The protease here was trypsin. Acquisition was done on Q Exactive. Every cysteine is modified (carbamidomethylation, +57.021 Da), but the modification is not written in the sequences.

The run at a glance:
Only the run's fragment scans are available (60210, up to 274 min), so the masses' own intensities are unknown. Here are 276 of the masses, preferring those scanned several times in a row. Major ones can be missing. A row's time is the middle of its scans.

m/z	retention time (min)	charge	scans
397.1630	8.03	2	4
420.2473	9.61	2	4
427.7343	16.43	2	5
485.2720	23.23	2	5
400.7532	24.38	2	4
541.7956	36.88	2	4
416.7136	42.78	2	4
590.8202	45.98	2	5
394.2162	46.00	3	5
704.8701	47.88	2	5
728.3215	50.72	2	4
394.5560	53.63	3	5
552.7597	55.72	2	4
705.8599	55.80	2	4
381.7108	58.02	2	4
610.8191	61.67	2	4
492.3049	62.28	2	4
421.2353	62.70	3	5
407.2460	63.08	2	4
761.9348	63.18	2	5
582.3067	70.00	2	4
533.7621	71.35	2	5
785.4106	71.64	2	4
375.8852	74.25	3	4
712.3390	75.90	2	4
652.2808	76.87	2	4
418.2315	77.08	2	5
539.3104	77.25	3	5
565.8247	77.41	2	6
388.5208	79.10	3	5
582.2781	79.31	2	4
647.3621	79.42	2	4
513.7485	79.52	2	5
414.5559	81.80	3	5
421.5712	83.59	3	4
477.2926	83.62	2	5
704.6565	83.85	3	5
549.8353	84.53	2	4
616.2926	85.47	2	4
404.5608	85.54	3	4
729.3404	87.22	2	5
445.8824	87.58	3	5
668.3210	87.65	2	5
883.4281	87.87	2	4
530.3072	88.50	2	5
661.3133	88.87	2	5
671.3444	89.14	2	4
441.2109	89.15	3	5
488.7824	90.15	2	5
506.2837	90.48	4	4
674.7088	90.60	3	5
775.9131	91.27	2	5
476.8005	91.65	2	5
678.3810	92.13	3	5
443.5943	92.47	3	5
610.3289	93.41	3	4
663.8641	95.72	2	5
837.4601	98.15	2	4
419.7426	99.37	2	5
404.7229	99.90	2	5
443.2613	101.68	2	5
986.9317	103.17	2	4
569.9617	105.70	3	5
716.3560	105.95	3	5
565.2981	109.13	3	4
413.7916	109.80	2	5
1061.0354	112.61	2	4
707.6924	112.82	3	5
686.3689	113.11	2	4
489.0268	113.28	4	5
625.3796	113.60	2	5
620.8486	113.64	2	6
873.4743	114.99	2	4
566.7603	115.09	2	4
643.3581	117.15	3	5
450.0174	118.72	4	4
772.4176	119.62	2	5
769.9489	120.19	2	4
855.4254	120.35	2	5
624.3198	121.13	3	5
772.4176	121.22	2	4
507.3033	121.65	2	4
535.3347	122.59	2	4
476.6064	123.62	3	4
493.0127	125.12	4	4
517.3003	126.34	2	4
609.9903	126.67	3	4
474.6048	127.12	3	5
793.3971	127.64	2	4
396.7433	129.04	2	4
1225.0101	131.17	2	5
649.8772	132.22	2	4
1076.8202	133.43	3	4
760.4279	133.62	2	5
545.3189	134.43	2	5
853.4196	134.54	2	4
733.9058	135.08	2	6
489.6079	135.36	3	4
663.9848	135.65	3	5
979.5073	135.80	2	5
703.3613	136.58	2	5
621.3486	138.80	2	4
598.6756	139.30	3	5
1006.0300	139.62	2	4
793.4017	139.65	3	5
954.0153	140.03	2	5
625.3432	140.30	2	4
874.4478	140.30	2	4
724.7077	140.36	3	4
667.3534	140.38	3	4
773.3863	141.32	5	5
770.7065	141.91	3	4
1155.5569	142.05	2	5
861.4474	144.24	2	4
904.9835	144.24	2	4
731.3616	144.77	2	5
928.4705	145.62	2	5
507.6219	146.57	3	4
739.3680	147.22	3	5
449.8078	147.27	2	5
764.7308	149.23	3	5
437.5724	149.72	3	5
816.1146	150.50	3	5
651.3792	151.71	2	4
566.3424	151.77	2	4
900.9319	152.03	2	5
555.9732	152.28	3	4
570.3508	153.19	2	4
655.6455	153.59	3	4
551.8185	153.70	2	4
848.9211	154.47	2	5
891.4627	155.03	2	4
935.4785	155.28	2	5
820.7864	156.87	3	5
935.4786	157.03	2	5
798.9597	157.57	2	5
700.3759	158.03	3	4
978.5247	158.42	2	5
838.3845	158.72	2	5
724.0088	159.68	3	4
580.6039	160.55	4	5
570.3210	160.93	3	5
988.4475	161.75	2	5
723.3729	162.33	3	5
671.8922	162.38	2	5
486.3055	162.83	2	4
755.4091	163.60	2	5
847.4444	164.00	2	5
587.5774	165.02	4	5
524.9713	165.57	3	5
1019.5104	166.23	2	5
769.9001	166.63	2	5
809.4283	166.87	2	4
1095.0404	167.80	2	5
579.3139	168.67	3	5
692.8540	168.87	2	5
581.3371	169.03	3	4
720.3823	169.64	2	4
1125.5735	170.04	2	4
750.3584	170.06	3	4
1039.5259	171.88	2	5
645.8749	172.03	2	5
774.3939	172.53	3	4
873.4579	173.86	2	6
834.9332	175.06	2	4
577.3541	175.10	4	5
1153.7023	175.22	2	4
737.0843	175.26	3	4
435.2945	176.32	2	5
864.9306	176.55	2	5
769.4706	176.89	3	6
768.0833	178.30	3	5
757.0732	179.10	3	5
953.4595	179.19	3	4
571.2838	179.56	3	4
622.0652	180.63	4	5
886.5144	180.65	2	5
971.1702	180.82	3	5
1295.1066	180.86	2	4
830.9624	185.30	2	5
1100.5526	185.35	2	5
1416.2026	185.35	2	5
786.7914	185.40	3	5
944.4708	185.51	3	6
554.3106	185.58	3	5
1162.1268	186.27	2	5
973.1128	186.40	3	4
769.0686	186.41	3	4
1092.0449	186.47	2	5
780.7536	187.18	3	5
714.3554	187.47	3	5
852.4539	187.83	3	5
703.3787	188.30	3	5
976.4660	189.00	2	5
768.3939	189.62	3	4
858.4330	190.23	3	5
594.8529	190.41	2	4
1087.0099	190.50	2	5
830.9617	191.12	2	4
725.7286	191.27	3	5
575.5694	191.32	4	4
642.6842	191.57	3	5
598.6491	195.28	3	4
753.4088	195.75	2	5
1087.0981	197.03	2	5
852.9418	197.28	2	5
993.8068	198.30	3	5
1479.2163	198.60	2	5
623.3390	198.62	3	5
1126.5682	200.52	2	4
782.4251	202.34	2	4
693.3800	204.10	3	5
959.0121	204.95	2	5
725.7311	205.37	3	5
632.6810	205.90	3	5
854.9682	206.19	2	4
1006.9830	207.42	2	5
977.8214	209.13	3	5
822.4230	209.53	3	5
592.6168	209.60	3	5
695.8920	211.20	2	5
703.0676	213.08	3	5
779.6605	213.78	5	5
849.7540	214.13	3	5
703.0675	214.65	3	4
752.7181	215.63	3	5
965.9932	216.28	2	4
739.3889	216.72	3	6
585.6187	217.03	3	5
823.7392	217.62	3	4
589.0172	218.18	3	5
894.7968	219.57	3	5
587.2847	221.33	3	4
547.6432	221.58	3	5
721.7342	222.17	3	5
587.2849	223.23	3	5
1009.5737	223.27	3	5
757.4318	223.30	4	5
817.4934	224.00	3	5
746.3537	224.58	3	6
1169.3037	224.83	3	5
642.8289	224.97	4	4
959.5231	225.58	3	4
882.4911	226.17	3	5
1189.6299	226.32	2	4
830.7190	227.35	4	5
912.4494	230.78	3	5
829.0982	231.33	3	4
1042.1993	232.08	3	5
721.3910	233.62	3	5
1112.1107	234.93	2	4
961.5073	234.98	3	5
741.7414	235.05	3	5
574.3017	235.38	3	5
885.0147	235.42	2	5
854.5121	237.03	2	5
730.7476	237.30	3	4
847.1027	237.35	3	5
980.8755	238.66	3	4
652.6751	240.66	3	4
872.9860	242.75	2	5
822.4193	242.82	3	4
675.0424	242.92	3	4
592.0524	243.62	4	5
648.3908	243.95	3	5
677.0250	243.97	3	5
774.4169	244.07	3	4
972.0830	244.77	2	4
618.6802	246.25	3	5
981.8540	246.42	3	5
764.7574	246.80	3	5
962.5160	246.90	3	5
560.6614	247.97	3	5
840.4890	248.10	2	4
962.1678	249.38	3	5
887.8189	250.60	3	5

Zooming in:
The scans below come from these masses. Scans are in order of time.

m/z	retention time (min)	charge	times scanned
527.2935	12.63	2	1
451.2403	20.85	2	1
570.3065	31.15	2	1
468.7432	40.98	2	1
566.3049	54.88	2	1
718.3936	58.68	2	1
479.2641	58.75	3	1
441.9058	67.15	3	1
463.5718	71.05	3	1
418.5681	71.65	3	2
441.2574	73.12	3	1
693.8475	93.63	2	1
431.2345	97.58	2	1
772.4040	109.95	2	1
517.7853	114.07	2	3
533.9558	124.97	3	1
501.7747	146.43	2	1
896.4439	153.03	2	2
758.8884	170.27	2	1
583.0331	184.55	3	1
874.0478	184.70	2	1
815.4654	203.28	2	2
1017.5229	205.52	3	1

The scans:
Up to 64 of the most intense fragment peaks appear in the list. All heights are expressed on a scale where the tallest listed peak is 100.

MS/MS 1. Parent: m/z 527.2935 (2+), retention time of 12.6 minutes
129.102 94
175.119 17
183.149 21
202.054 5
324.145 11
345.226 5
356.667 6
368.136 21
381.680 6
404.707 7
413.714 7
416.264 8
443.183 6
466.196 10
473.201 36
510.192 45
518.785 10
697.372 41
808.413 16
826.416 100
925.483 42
Fragment assignments: 175.12 is y(1); 345.23 is y(3); 404.71 is y(8)-H2O 2+; 413.71 is y(8) 2+; 416.26 is y(4); 518.79 is prec-NH3 2+; 697.37 is y(7); 808.41 is y(8)-H2O; 826.42 is y(8); 925.48 is y(9)
Match: KVEGSHAVAR
Confidence: 99%
Competing matches: none close

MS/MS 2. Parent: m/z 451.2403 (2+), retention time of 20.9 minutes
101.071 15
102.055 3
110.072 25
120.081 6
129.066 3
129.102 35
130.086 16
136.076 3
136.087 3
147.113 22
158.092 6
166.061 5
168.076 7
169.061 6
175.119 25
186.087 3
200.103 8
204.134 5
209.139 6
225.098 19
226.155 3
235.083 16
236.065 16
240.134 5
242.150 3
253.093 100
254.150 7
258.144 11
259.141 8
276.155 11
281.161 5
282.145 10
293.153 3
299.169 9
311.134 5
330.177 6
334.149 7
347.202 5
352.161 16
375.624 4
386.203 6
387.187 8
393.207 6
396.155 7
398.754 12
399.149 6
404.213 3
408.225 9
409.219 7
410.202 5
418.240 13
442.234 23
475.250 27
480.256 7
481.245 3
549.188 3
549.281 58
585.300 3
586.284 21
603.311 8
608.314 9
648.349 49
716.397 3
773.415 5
Fragment assignments: 101.07 is a(1); 102.06 is imm. E; 129.10 is y(1)-H2O; 130.09 is y(1)-NH3; 147.11 is y(1); 158.09 is a(2); 168.08 is b(2)-H2O; 169.06 is b(2)-NH3; 186.09 is b(2); 258.14 is y(2)-H2O; 276.16 is y(2); 281.16 is b(3)-H2O; 282.15 is b(3)-NH3; 293.15 is y(5)-H2O 2+; 299.17 is b(3); 386.20 is y(3)-H2O; 387.19 is y(3)-NH3; 404.21 is y(3); 409.22 is b(4)-H2O; 410.20 is b(4)-NH3; 442.23 is prec-H2O 2+; 475.25 is y(4); 480.26 is b(5)-H2O; 481.25 is b(5)-NH3; 585.30 is y(5)-H2O; 586.28 is y(5)-NH3; 603.31 is y(5); 608.31 is b(6)-H2O; 716.40 is y(6); 773.42 is y(7)
Match: QGLQAQEK
Confidence: 99%
Competing matches: none close
Probably co-isolated: DHVMAATR, 2+, precursor 450.72. Ions: 175.12 is y(1); 253.09 is b(2); 347.20 is y(3); 352.16 is b(3); 418.24 is y(4); 549.28 is y(5); 648.35 is y(6)

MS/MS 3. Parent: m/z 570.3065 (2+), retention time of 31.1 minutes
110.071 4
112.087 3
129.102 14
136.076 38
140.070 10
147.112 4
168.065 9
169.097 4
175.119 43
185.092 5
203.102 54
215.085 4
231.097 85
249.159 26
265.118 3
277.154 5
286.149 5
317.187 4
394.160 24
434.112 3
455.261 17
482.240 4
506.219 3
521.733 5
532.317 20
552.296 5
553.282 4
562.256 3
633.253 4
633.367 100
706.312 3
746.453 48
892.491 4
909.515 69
Fragment assignments: 112.09 is imm. R-NH3; 136.08 is imm. Y; 175.12 is y(1); 203.10 is a(2); 231.10 is b(2); 249.16 is internal YI-CO; 277.15 is internal YI; 317.19 is y(5) 2+; 394.16 is b(3); 455.26 is y(7) 2+; 532.32 is y(4); 633.37 is y(5); 746.45 is y(6); 892.49 is y(7)-NH3; 909.52 is y(7)
Match: TEYITTQKR
Confidence: 99%
Competing matches: none close

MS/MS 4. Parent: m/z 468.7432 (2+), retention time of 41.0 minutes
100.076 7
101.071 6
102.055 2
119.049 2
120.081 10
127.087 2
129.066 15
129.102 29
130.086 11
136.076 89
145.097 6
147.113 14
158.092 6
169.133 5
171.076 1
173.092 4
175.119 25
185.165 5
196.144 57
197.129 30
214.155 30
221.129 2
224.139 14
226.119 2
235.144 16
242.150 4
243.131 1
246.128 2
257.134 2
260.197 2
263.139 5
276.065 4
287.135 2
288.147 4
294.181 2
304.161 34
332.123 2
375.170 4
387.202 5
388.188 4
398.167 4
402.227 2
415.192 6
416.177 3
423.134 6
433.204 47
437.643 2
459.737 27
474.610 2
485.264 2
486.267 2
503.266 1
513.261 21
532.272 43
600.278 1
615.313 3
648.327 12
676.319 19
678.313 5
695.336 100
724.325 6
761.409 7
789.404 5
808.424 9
Fragment assignments: 101.07 is a(1); 102.06 is imm. E; 136.08 is imm. Y; 158.09 is y(1)-NH3; 175.12 is y(1); 214.16 is a(2); 224.14 is b(2)-H2O; 235.14 is internal YV-CO; 242.15 is b(2); 263.14 is internal YV; 287.14 is y(2)-NH3; 304.16 is y(2); 387.20 is b(3)-H2O; 388.19 is b(3)-NH3; 415.19 is y(3)-H2O; 416.18 is y(3)-NH3; 433.20 is y(3); 459.74 is prec-H2O 2+; 486.27 is b(4)-H2O; 532.27 is y(4); 615.31 is b(5)-H2O; 678.31 is y(5)-NH3; 695.34 is y(5); 808.42 is y(6)
Match: QIYVEER
Confidence: 99%
Competing matches: none close

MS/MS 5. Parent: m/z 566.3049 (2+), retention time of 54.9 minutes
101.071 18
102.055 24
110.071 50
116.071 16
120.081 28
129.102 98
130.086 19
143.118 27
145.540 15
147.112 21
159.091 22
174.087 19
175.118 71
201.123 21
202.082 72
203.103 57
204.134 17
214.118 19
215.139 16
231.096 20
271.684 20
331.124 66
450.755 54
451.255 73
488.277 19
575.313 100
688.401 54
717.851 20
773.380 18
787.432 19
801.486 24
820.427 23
Fragment assignments: 101.07 is imm. Q; 102.06 is imm. E; 129.10 is y(1)-H2O; 130.09 is y(1)-NH3; 147.11 is y(1); 174.09 is a(2); 202.08 is b(2); 204.13 is y(2); 331.12 is b(3); 488.28 is y(5); 575.31 is y(6); 688.40 is y(7); 801.49 is y(8)
Match: NSELLSGQVGK
Confidence: 98%
Competing matches: none close

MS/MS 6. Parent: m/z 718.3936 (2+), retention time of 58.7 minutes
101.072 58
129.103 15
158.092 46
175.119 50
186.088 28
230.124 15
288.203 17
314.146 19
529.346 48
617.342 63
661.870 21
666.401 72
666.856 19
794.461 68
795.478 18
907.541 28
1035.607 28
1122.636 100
Fragment assignments: 101.07 is imm. Q; 158.09 is a(2); 175.12 is y(1); 186.09 is b(2); 288.20 is y(2); 314.15 is b(3); 529.35 is y(4); 617.34 is y(10)-NH3 2+; 666.40 is y(5); 794.46 is y(6); 907.54 is y(7); 1035.61 is y(8); 1122.64 is y(9)
Match: NAQSQLQHQIIR
Confidence: 99%
Competing matches: none close

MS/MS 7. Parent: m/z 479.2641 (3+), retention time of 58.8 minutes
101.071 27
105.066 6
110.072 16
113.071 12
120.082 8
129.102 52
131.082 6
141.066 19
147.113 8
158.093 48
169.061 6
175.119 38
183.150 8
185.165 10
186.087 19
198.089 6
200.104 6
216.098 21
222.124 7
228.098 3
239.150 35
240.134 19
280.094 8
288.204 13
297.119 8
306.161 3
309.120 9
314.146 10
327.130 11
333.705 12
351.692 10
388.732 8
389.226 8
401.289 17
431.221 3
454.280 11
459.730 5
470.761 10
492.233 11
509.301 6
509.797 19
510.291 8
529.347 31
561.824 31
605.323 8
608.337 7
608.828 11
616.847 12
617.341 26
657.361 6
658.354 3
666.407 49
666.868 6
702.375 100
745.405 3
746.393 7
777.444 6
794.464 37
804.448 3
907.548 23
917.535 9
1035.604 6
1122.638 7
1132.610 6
Same neutral mass as scan 6, in a different charge state and at about the same time. Recurring here: scan 6's y(1), y(2), y(4), y(5), y(6), y(7), y(8) and y(9).
Fragment assignments: 101.07 is imm. Q; 110.07 is imm. H; 158.09 is a(2); 169.06 is b(2)-NH3; 175.12 is y(1); 186.09 is b(2); 198.09 is internal QS-H2O; 200.10 is internal AQ; 216.10 is internal QS; 288.20 is y(2); 297.12 is b(3)-NH3; 314.15 is b(3); 333.71 is y(5) 2+; 389.23 is y(6)-NH3 2+; 401.29 is y(3); 454.28 is y(7) 2+; 509.80 is y(8)-NH3 2+; 529.35 is y(4); 561.82 is y(9) 2+; 616.85 is y(10)-H2O 2+; 617.34 is y(10)-NH3 2+; 666.41 is y(5); 777.44 is y(6)-NH3; 794.46 is y(6); 907.55 is y(7); 1035.60 is y(8); 1122.64 is y(9)
Match: NAQSQLQHQIIR
Confidence: 99%
Competing matches: none close

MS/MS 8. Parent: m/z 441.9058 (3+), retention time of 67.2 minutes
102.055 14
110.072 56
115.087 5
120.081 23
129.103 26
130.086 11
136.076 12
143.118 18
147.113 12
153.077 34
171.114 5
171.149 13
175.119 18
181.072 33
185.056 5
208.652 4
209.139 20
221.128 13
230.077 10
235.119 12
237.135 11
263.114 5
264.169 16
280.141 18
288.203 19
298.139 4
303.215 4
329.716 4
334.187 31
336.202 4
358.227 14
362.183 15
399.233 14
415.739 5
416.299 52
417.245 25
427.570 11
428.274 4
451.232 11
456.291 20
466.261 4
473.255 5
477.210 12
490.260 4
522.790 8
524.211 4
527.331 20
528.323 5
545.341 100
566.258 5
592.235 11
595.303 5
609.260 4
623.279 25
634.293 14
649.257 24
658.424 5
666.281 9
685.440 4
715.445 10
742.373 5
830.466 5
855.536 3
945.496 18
Fragment assignments: 102.06 is imm. E; 110.07 is imm. H; 129.10 is y(1)-H2O; 130.09 is y(1)-NH3; 143.12 is internal GL-CO; 147.11 is y(1); 153.08 is a(1); 171.11 is internal GL; 181.07 is b(1); 208.65 is y(3) 2+; 264.17 is y(4)-H2O 2+; 280.14 is b(2); 303.22 is y(2); 329.72 is y(5) 2+; 358.23 is y(6) 2+; 399.23 is internal ELR; 415.74 is y(7) 2+; 416.30 is y(3); 473.26 is y(8) 2+; 522.79 is y(9) 2+; 527.33 is y(4)-H2O; 545.34 is y(4); 609.26 is b(5); 658.42 is y(5); 666.28 is b(6); 715.45 is y(6); 830.47 is y(7); 945.50 is y(8)
Match: (carb)-HVVDDGLELRK
Confidence: 90%
Competing matches: none close

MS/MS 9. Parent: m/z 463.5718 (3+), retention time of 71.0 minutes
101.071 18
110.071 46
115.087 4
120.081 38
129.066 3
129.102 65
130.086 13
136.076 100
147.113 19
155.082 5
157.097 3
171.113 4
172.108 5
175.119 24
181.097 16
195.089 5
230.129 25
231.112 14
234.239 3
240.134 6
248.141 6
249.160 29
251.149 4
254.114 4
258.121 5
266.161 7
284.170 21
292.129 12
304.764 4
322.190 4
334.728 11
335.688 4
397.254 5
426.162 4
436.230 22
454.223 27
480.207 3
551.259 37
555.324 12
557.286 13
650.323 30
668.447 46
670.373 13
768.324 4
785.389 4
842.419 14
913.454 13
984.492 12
Fragment assignments: 101.07 is imm. Q; 110.07 is imm. H; 129.10 is y(1)-H2O; 130.09 is y(1)-NH3; 136.08 is imm. Y; 147.11 is y(1); 249.16 is a(2); 266.16 is y(2)-H2O; 284.17 is y(2); 335.69 is y(5) 2+; 397.25 is y(3); 557.29 is y(4); 670.37 is y(5); 785.39 is y(6); 842.42 is y(7); 913.45 is y(8); 984.49 is y(9)
Match: LYQAAGDLCLHK
Confidence: 99%
Competing matches: none close

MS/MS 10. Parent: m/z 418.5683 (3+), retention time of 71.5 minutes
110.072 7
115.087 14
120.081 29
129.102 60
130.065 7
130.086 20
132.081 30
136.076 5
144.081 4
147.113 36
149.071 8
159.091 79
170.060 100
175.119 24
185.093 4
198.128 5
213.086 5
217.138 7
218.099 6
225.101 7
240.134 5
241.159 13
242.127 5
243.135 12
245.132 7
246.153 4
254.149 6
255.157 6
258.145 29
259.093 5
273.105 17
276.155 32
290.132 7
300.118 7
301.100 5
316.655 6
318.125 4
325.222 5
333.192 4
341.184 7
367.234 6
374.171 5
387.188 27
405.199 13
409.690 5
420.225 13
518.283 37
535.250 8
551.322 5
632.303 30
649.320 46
Fragment assignments: 129.10 is y(1)-H2O; 130.09 is y(1)-NH3; 147.11 is y(1); 159.09 is imm. W; 246.15 is b(5)-H2O 2+; 255.16 is b(5) 2+; 300.12 is internal PDS; 316.66 is y(5) 2+; 325.22 is b(3); 333.19 is y(2); 420.23 is y(3); 535.25 is y(4); 632.30 is y(5)
Match: VKPSPLPDSWK
Confidence: 50%
Competing matches: VKPSPIPDSWK (confidence 50%)
Leucine and isoleucine cannot be told apart here.

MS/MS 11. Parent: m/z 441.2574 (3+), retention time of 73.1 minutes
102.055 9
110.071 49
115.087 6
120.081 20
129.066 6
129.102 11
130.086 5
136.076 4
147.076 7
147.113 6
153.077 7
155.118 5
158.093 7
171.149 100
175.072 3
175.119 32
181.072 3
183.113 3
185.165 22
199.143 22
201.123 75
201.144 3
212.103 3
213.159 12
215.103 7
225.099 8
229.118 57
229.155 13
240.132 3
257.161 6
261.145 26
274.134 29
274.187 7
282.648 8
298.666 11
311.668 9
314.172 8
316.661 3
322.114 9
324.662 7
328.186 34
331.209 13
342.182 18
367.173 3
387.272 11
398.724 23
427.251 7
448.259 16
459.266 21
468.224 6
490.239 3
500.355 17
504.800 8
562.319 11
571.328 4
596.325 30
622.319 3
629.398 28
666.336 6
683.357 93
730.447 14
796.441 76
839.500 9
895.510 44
Fragment assignments: 110.07 is imm. H; 158.09 is y(1)-NH3; 171.15 is a(2); 175.12 is y(1); 183.11 is internal LS-H2O; 185.17 is internal IV-CO; 199.14 is b(2); 201.12 is internal LS; 213.16 is internal IV; 215.10 is internal VD; 225.10 is internal SH; 229.12 is internal DI; 257.16 is y(2)-NH3; 274.19 is y(2); 298.67 is y(5) 2+; 314.17 is b(3); 328.19 is internal VDI; 331.21 is y(3); 342.18 is y(6) 2+; 398.72 is y(7) 2+; 427.25 is b(4); 448.26 is y(8) 2+; 459.27 is y(4); 504.80 is y(9) 2+; 562.32 is y(10) 2+; 596.33 is y(5); 666.34 is y(6)-NH3; 683.36 is y(6); 796.44 is y(7); 895.51 is y(8)
Match: VVDIVLSHQGVR
Confidence: 99%
Competing matches: none close

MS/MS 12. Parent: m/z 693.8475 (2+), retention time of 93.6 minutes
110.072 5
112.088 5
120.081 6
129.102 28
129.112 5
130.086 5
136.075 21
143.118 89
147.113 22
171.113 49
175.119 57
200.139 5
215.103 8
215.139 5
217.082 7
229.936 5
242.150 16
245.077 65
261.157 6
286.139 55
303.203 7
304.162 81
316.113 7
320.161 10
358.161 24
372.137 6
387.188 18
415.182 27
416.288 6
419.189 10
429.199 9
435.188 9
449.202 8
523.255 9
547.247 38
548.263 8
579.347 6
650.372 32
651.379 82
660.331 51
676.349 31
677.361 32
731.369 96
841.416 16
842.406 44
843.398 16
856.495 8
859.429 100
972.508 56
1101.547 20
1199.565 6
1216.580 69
Fragment assignments: 112.09 is imm. R-NH3; 129.11 is imm. R; 143.12 is a(2); 171.11 is b(2); 175.12 is y(1); 215.10 is internal VD; 217.08 is internal DE-CO; 242.15 is internal LQ; 245.08 is internal DE; 286.14 is b(3); 304.16 is y(2); 358.16 is internal DEL; 387.19 is a(4); 415.18 is b(4); 419.19 is y(3); 547.25 is y(4); 660.33 is y(5); 731.37 is y(6); 841.42 is y(7)-H2O; 842.41 is y(7)-NH3; 859.43 is y(7); 972.51 is y(8); 1101.55 is y(9); 1199.57 is y(10)-NH3; 1216.58 is y(10)
Match: AVDELQALQDER
Confidence: 99%
Competing matches: none close

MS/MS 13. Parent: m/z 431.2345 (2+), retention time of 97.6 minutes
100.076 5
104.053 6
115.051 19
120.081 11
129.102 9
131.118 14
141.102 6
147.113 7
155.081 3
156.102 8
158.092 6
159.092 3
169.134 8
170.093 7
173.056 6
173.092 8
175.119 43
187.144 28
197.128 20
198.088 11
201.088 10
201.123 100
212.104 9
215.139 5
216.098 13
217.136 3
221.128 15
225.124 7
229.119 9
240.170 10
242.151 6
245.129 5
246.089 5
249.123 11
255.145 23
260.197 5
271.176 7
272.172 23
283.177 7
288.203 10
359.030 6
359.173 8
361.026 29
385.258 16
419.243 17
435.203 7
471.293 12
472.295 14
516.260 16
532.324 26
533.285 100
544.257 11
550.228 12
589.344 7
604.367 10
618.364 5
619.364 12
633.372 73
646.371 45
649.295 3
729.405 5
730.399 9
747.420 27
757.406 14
Fragment assignments: 104.05 is imm. M; 115.05 is b(1); 158.09 is y(1)-NH3; 175.12 is y(1); 198.09 is b(2)-H2O; 216.10 is b(2); 271.18 is y(2)-NH3; 288.20 is y(2); 359.17 is internal INM; 419.24 is y(3); 516.26 is y(4)-NH3; 533.29 is y(4); 646.37 is y(5); 729.41 is y(6)-H2O; 730.40 is y(6)-NH3; 747.42 is y(6)
Match: (carb)-ATINMLR
Confidence: 90%
Competing matches: none close

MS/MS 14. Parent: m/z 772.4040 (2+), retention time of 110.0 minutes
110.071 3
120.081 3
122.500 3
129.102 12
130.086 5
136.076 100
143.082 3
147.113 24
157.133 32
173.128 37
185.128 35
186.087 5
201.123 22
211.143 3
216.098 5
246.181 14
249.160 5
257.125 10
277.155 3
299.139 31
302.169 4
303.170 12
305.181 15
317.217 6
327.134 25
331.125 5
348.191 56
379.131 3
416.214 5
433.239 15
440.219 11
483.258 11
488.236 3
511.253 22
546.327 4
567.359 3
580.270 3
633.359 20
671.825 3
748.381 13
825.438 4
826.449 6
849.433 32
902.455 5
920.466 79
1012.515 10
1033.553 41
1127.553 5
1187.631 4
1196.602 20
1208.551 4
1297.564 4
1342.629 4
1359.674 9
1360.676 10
Fragment assignments: 129.10 is y(1)-H2O; 130.09 is y(1)-NH3; 136.08 is imm. Y; 147.11 is y(1); 157.13 is a(2); 185.13 is b(2); 201.12 is y(2)-NH3; 216.10 is internal QS; 249.16 is internal IY-CO; 277.16 is internal IY; 299.14 is internal YY-CO; 305.18 is y(3); 327.13 is internal YY; 348.19 is b(3); 416.21 is y(4)-NH3; 433.24 is y(4); 440.22 is internal IYY; 483.26 is a(4); 511.25 is b(4); 546.33 is y(5); 633.36 is y(6); 671.83 is y(12)-NH3 2+; 748.38 is y(7); 849.43 is y(8); 902.46 is y(9)-H2O; 920.47 is y(9); 1033.55 is y(10); 1196.60 is y(11); 1359.67 is y(12); 1360.68 is y(12) 13C
Match: AIYYIATDSLQSAK
Confidence: 99%
Competing matches: none close

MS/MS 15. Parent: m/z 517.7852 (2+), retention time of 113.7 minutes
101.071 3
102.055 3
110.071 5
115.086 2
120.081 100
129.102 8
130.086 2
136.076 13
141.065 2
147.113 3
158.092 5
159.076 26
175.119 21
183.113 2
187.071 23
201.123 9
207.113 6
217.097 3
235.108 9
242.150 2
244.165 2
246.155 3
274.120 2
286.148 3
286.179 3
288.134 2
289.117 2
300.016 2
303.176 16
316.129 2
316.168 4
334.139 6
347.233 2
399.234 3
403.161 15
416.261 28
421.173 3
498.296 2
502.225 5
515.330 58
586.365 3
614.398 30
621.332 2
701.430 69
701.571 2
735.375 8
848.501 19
Fragment assignments: 120.08 is imm. F; 158.09 is y(1)-NH3; 159.08 is a(2); 175.12 is y(1); 187.07 is b(2); 207.11 is internal FS-CO; 217.10 is internal FS-H2O; 235.11 is internal FS; 242.15 is internal IGA; 246.16 is y(2); 286.15 is y(3)-NH3; 303.18 is y(3); 316.13 is b(3)-H2O; 334.14 is b(3); 399.23 is y(4)-NH3; 403.16 is b(4)-H2O; 416.26 is y(4); 421.17 is b(4); 502.23 is b(5)-H2O; 515.33 is y(5); 614.40 is y(6); 701.43 is y(7); 848.50 is y(8)
Match: DAFSVVIGAR
Confidence: 99%
Competing matches: none close

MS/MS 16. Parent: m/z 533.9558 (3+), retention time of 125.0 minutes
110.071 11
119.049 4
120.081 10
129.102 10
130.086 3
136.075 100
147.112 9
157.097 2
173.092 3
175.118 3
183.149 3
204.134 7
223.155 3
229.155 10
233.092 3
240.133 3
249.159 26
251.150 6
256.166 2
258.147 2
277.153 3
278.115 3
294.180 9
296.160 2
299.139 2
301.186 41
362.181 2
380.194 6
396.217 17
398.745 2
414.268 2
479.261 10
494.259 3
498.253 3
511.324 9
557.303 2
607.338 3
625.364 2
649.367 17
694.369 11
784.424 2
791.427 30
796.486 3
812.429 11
Fragment assignments: 110.07 is imm. H; 129.10 is y(1)-H2O; 130.09 is y(1)-NH3; 136.08 is imm. Y; 147.11 is y(1); 204.13 is y(2); 223.16 is a(2); 240.13 is b(4) 2+; 251.15 is b(2); 256.17 is y(5) 2+; 278.12 is internal YN; 301.19 is y(3); 362.18 is b(3)-H2O; 380.19 is b(3); 414.27 is y(4); 479.26 is b(4); 511.32 is y(5); 625.36 is y(6); 649.37 is b(6); 812.43 is b(7)
Match: HLEVLGYYNPLPGK
Confidence: 99%
Competing matches: none close

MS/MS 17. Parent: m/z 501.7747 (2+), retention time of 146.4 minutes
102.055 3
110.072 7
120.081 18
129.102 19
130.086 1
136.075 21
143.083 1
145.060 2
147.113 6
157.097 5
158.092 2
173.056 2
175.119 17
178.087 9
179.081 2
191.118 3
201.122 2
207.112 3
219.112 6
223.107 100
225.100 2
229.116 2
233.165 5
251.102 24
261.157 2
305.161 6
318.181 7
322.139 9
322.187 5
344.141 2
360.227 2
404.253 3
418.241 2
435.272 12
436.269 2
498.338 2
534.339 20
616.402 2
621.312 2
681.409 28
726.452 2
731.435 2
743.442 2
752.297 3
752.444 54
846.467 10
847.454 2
Fragment assignments: 120.08 is imm. F; 136.08 is imm. Y; 158.09 is y(1)-NH3; 175.12 is y(1); 191.12 is internal AF-CO; 219.11 is internal AF; 223.11 is a(2); 233.17 is internal LF-CO; 251.10 is b(2); 261.16 is internal LF; 305.16 is y(2)-NH3; 318.18 is internal AFV; 322.14 is b(3); 322.19 is y(2); 360.23 is internal FVL; 418.24 is y(3)-NH3; 435.27 is y(3); 534.34 is y(4); 681.41 is y(5); 752.44 is y(6)
Match: SYAFVLFR
Confidence: 99%
Competing matches: none close

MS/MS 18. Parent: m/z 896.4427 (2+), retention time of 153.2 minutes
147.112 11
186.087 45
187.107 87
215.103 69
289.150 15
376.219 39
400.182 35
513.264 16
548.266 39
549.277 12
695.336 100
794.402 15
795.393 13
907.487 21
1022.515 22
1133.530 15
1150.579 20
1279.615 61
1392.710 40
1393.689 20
Fragment assignments: 147.11 is y(1); 186.09 is internal GQ; 187.11 is a(2); 215.10 is b(2); 376.22 is y(4); 400.18 is b(4); 513.26 is b(5); 548.27 is y(6); 695.34 is y(7); 794.40 is y(8); 907.49 is y(9); 1022.52 is y(10); 1150.58 is y(11); 1279.62 is y(12); 1392.71 is y(13)
Match: DVGQLEQDLVFGDAGTK
Confidence: 99%
Competing matches: none close

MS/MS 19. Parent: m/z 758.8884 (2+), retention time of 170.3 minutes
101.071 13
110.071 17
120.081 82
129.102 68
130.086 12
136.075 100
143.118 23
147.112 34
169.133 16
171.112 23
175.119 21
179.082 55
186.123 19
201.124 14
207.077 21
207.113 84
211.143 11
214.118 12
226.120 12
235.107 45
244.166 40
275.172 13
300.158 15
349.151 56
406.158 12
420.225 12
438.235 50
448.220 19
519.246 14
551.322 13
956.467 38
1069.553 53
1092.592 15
Fragment assignments: 101.07 is imm. Q; 120.08 is imm. F; 129.10 is y(1)-H2O; 130.09 is y(1)-NH3; 136.08 is imm. Y; 147.11 is y(1); 186.12 is internal NV-CO; 207.11 is a(2); 214.12 is internal NV; 235.11 is b(2); 275.17 is y(2); 349.15 is b(3); 406.16 is internal FEE; 420.23 is y(3)-H2O; 438.24 is y(3); 448.22 is b(4); 519.25 is internal LFEE; 551.32 is y(4); 956.47 is y(7); 1069.55 is y(8)
Match: SFNVLFEEIYQK
Confidence: 99%
Competing matches: none close

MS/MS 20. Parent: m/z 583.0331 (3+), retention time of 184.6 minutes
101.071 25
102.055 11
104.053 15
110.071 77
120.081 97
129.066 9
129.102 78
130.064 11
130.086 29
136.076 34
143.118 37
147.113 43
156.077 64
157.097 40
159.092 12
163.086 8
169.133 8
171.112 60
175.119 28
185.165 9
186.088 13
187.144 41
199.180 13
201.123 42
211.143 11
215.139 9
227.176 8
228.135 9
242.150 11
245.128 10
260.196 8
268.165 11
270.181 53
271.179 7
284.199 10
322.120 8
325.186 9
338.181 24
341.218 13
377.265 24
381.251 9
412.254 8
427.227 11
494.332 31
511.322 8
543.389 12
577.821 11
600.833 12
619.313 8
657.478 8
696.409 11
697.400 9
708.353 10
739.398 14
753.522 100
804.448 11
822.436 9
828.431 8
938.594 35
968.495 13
Fragment assignments: 101.07 is imm. Q; 129.10 is y(1)-H2O; 130.09 is y(1)-NH3; 143.12 is a(2); 147.11 is y(1); 171.11 is b(2); 186.09 is internal AGG; 187.14 is y(3) 2+; 228.14 is internal GGI; 242.15 is internal LGA; 260.20 is y(2); 268.17 is internal PLG; 270.18 is b(3); 284.20 is internal AVL; 341.22 is internal AVLG; 377.27 is y(7) 2+; 381.25 is internal PLGL; 494.33 is internal PLGLL; 511.32 is b(6); 543.39 is y(5); 696.41 is b(9); 753.52 is y(7); 938.59 is y(9)
Match: VAVLGAAGGIGQPLGLLIK
Confidence: 99%
Competing matches: none close

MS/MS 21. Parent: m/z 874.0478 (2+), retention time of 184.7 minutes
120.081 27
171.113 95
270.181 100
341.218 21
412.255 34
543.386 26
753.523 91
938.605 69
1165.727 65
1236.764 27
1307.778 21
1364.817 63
Same neutral mass as scan 20, in a different charge state and at about the same time. Shared peaks include scan 20's b(2), b(3), y(5), y(7) and y(9).
Fragment assignments: 171.11 is b(2); 270.18 is b(3); 341.22 is internal AVLG; 543.39 is y(5); 753.52 is y(7); 938.61 is y(9); 1165.73 is y(12); 1236.76 is y(13); 1364.82 is y(15)
Match: VAVLGAAGGIGQPLGLLIK
Confidence: 90%
Competing matches: none close

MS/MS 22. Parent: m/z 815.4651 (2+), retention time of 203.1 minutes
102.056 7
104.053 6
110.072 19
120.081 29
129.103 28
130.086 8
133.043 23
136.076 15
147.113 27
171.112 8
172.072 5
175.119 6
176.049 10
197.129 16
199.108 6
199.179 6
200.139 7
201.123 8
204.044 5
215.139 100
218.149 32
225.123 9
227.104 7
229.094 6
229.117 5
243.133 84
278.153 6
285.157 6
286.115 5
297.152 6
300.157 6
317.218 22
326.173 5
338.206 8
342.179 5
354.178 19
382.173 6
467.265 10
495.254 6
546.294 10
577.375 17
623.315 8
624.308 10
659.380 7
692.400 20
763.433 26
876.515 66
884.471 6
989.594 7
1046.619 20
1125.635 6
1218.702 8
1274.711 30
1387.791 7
Fragment assignments: 102.06 is a(1); 120.08 is imm. F; 129.10 is y(1)-H2O; 130.09 is y(1)-NH3; 147.11 is y(1); 171.11 is internal LG; 172.07 is internal GN; 200.14 is y(2)-H2O; 201.12 is y(2)-NH3; 215.14 is a(2); 218.15 is y(2); 225.12 is b(2)-H2O; 229.09 is internal GGN; 243.13 is b(2); 285.16 is internal NGI; 286.12 is internal GGNG; 300.16 is internal LAD; 317.22 is y(3); 338.21 is b(3)-H2O; 342.18 is internal LGGN; 577.38 is y(5); 623.32 is b(7)-H2O; 692.40 is y(6); 763.43 is y(7); 876.52 is y(8); 989.59 is y(9); 1046.62 is y(10); 1274.71 is y(13); 1387.79 is y(14)
Match: ELLGGNGILADFLVAK
Confidence: 99%
Competing matches: none close

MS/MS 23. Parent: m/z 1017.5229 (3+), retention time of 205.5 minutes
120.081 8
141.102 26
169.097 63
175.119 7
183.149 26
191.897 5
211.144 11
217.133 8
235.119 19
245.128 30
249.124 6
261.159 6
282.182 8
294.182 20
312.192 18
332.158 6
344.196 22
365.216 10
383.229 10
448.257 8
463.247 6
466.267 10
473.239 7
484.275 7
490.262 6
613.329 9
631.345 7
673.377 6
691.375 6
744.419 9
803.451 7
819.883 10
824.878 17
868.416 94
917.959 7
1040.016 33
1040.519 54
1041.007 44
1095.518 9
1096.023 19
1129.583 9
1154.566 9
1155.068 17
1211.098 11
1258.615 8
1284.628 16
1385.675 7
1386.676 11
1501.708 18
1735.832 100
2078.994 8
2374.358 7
Fragment assignments: 120.08 is imm. F; 141.10 is a(2); 169.10 is b(2); 175.12 is y(1); 183.15 is internal PI-CO; 211.14 is internal PI; 217.13 is internal PF-CO; 235.12 is internal PH; 245.13 is internal PF; 249.12 is internal TF; 261.16 is internal FI; 282.18 is b(3); 294.18 is internal PIT-H2O; 312.19 is internal PIT; 344.20 is internal PFV; 365.22 is b(4)-H2O; 383.23 is b(4); 466.27 is b(5)-H2O; 473.24 is y(4)-NH3; 484.28 is b(5); 490.26 is y(4); 613.33 is b(6)-H2O; 631.35 is b(6); 744.42 is b(7); 803.45 is y(7); 819.88 is y(13) 2+; 868.42 is y(14) 2+; 917.96 is y(15) 2+; 1040.02 is y(17) 2+; 1040.52 is y(17) 2+ 13C; 1095.52 is y(18)-H2O 2+; 1096.02 is y(18)-NH3 2+; 1129.58 is y(9); 1258.62 is y(10); 1386.68 is y(11); 1501.71 is y(12); 1735.83 is y(14); 2078.99 is y(17)
Match: APITTFIVEPFVPHDQEYYLSIVSER
Confidence: 99%
Competing matches: none close

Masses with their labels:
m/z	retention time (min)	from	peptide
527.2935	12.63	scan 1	KVEGSHAVAR
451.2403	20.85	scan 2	QGLQAQEK
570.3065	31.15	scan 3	TEYITTQKR
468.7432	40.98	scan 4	QIYVEER
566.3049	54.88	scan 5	NSELLSGQVGK
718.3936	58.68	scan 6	NAQSQLQHQIIR
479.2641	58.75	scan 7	NAQSQLQHQIIR
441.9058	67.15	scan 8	(carb)-HVVDDGLELRK
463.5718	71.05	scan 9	LYQAAGDLCLHK
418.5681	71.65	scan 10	VKPSPLPDSWK (I or L uncertain)
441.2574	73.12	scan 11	VVDIVLSHQGVR
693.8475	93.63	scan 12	AVDELQALQDER
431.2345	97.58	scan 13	(carb)-ATINMLR
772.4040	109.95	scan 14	AIYYIATDSLQSAK
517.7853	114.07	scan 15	DAFSVVIGAR
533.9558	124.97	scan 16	HLEVLGYYNPLPGK
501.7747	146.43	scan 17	SYAFVLFR
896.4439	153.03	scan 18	DVGQLEQDLVFGDAGTK
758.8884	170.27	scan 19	SFNVLFEEIYQK
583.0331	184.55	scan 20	VAVLGAAGGIGQPLGLLIK
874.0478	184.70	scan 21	VAVLGAAGGIGQPLGLLIK
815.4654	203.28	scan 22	ELLGGNGILADFLVAK
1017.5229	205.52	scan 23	APITTFIVEPFVPHDQEYYLSIVSER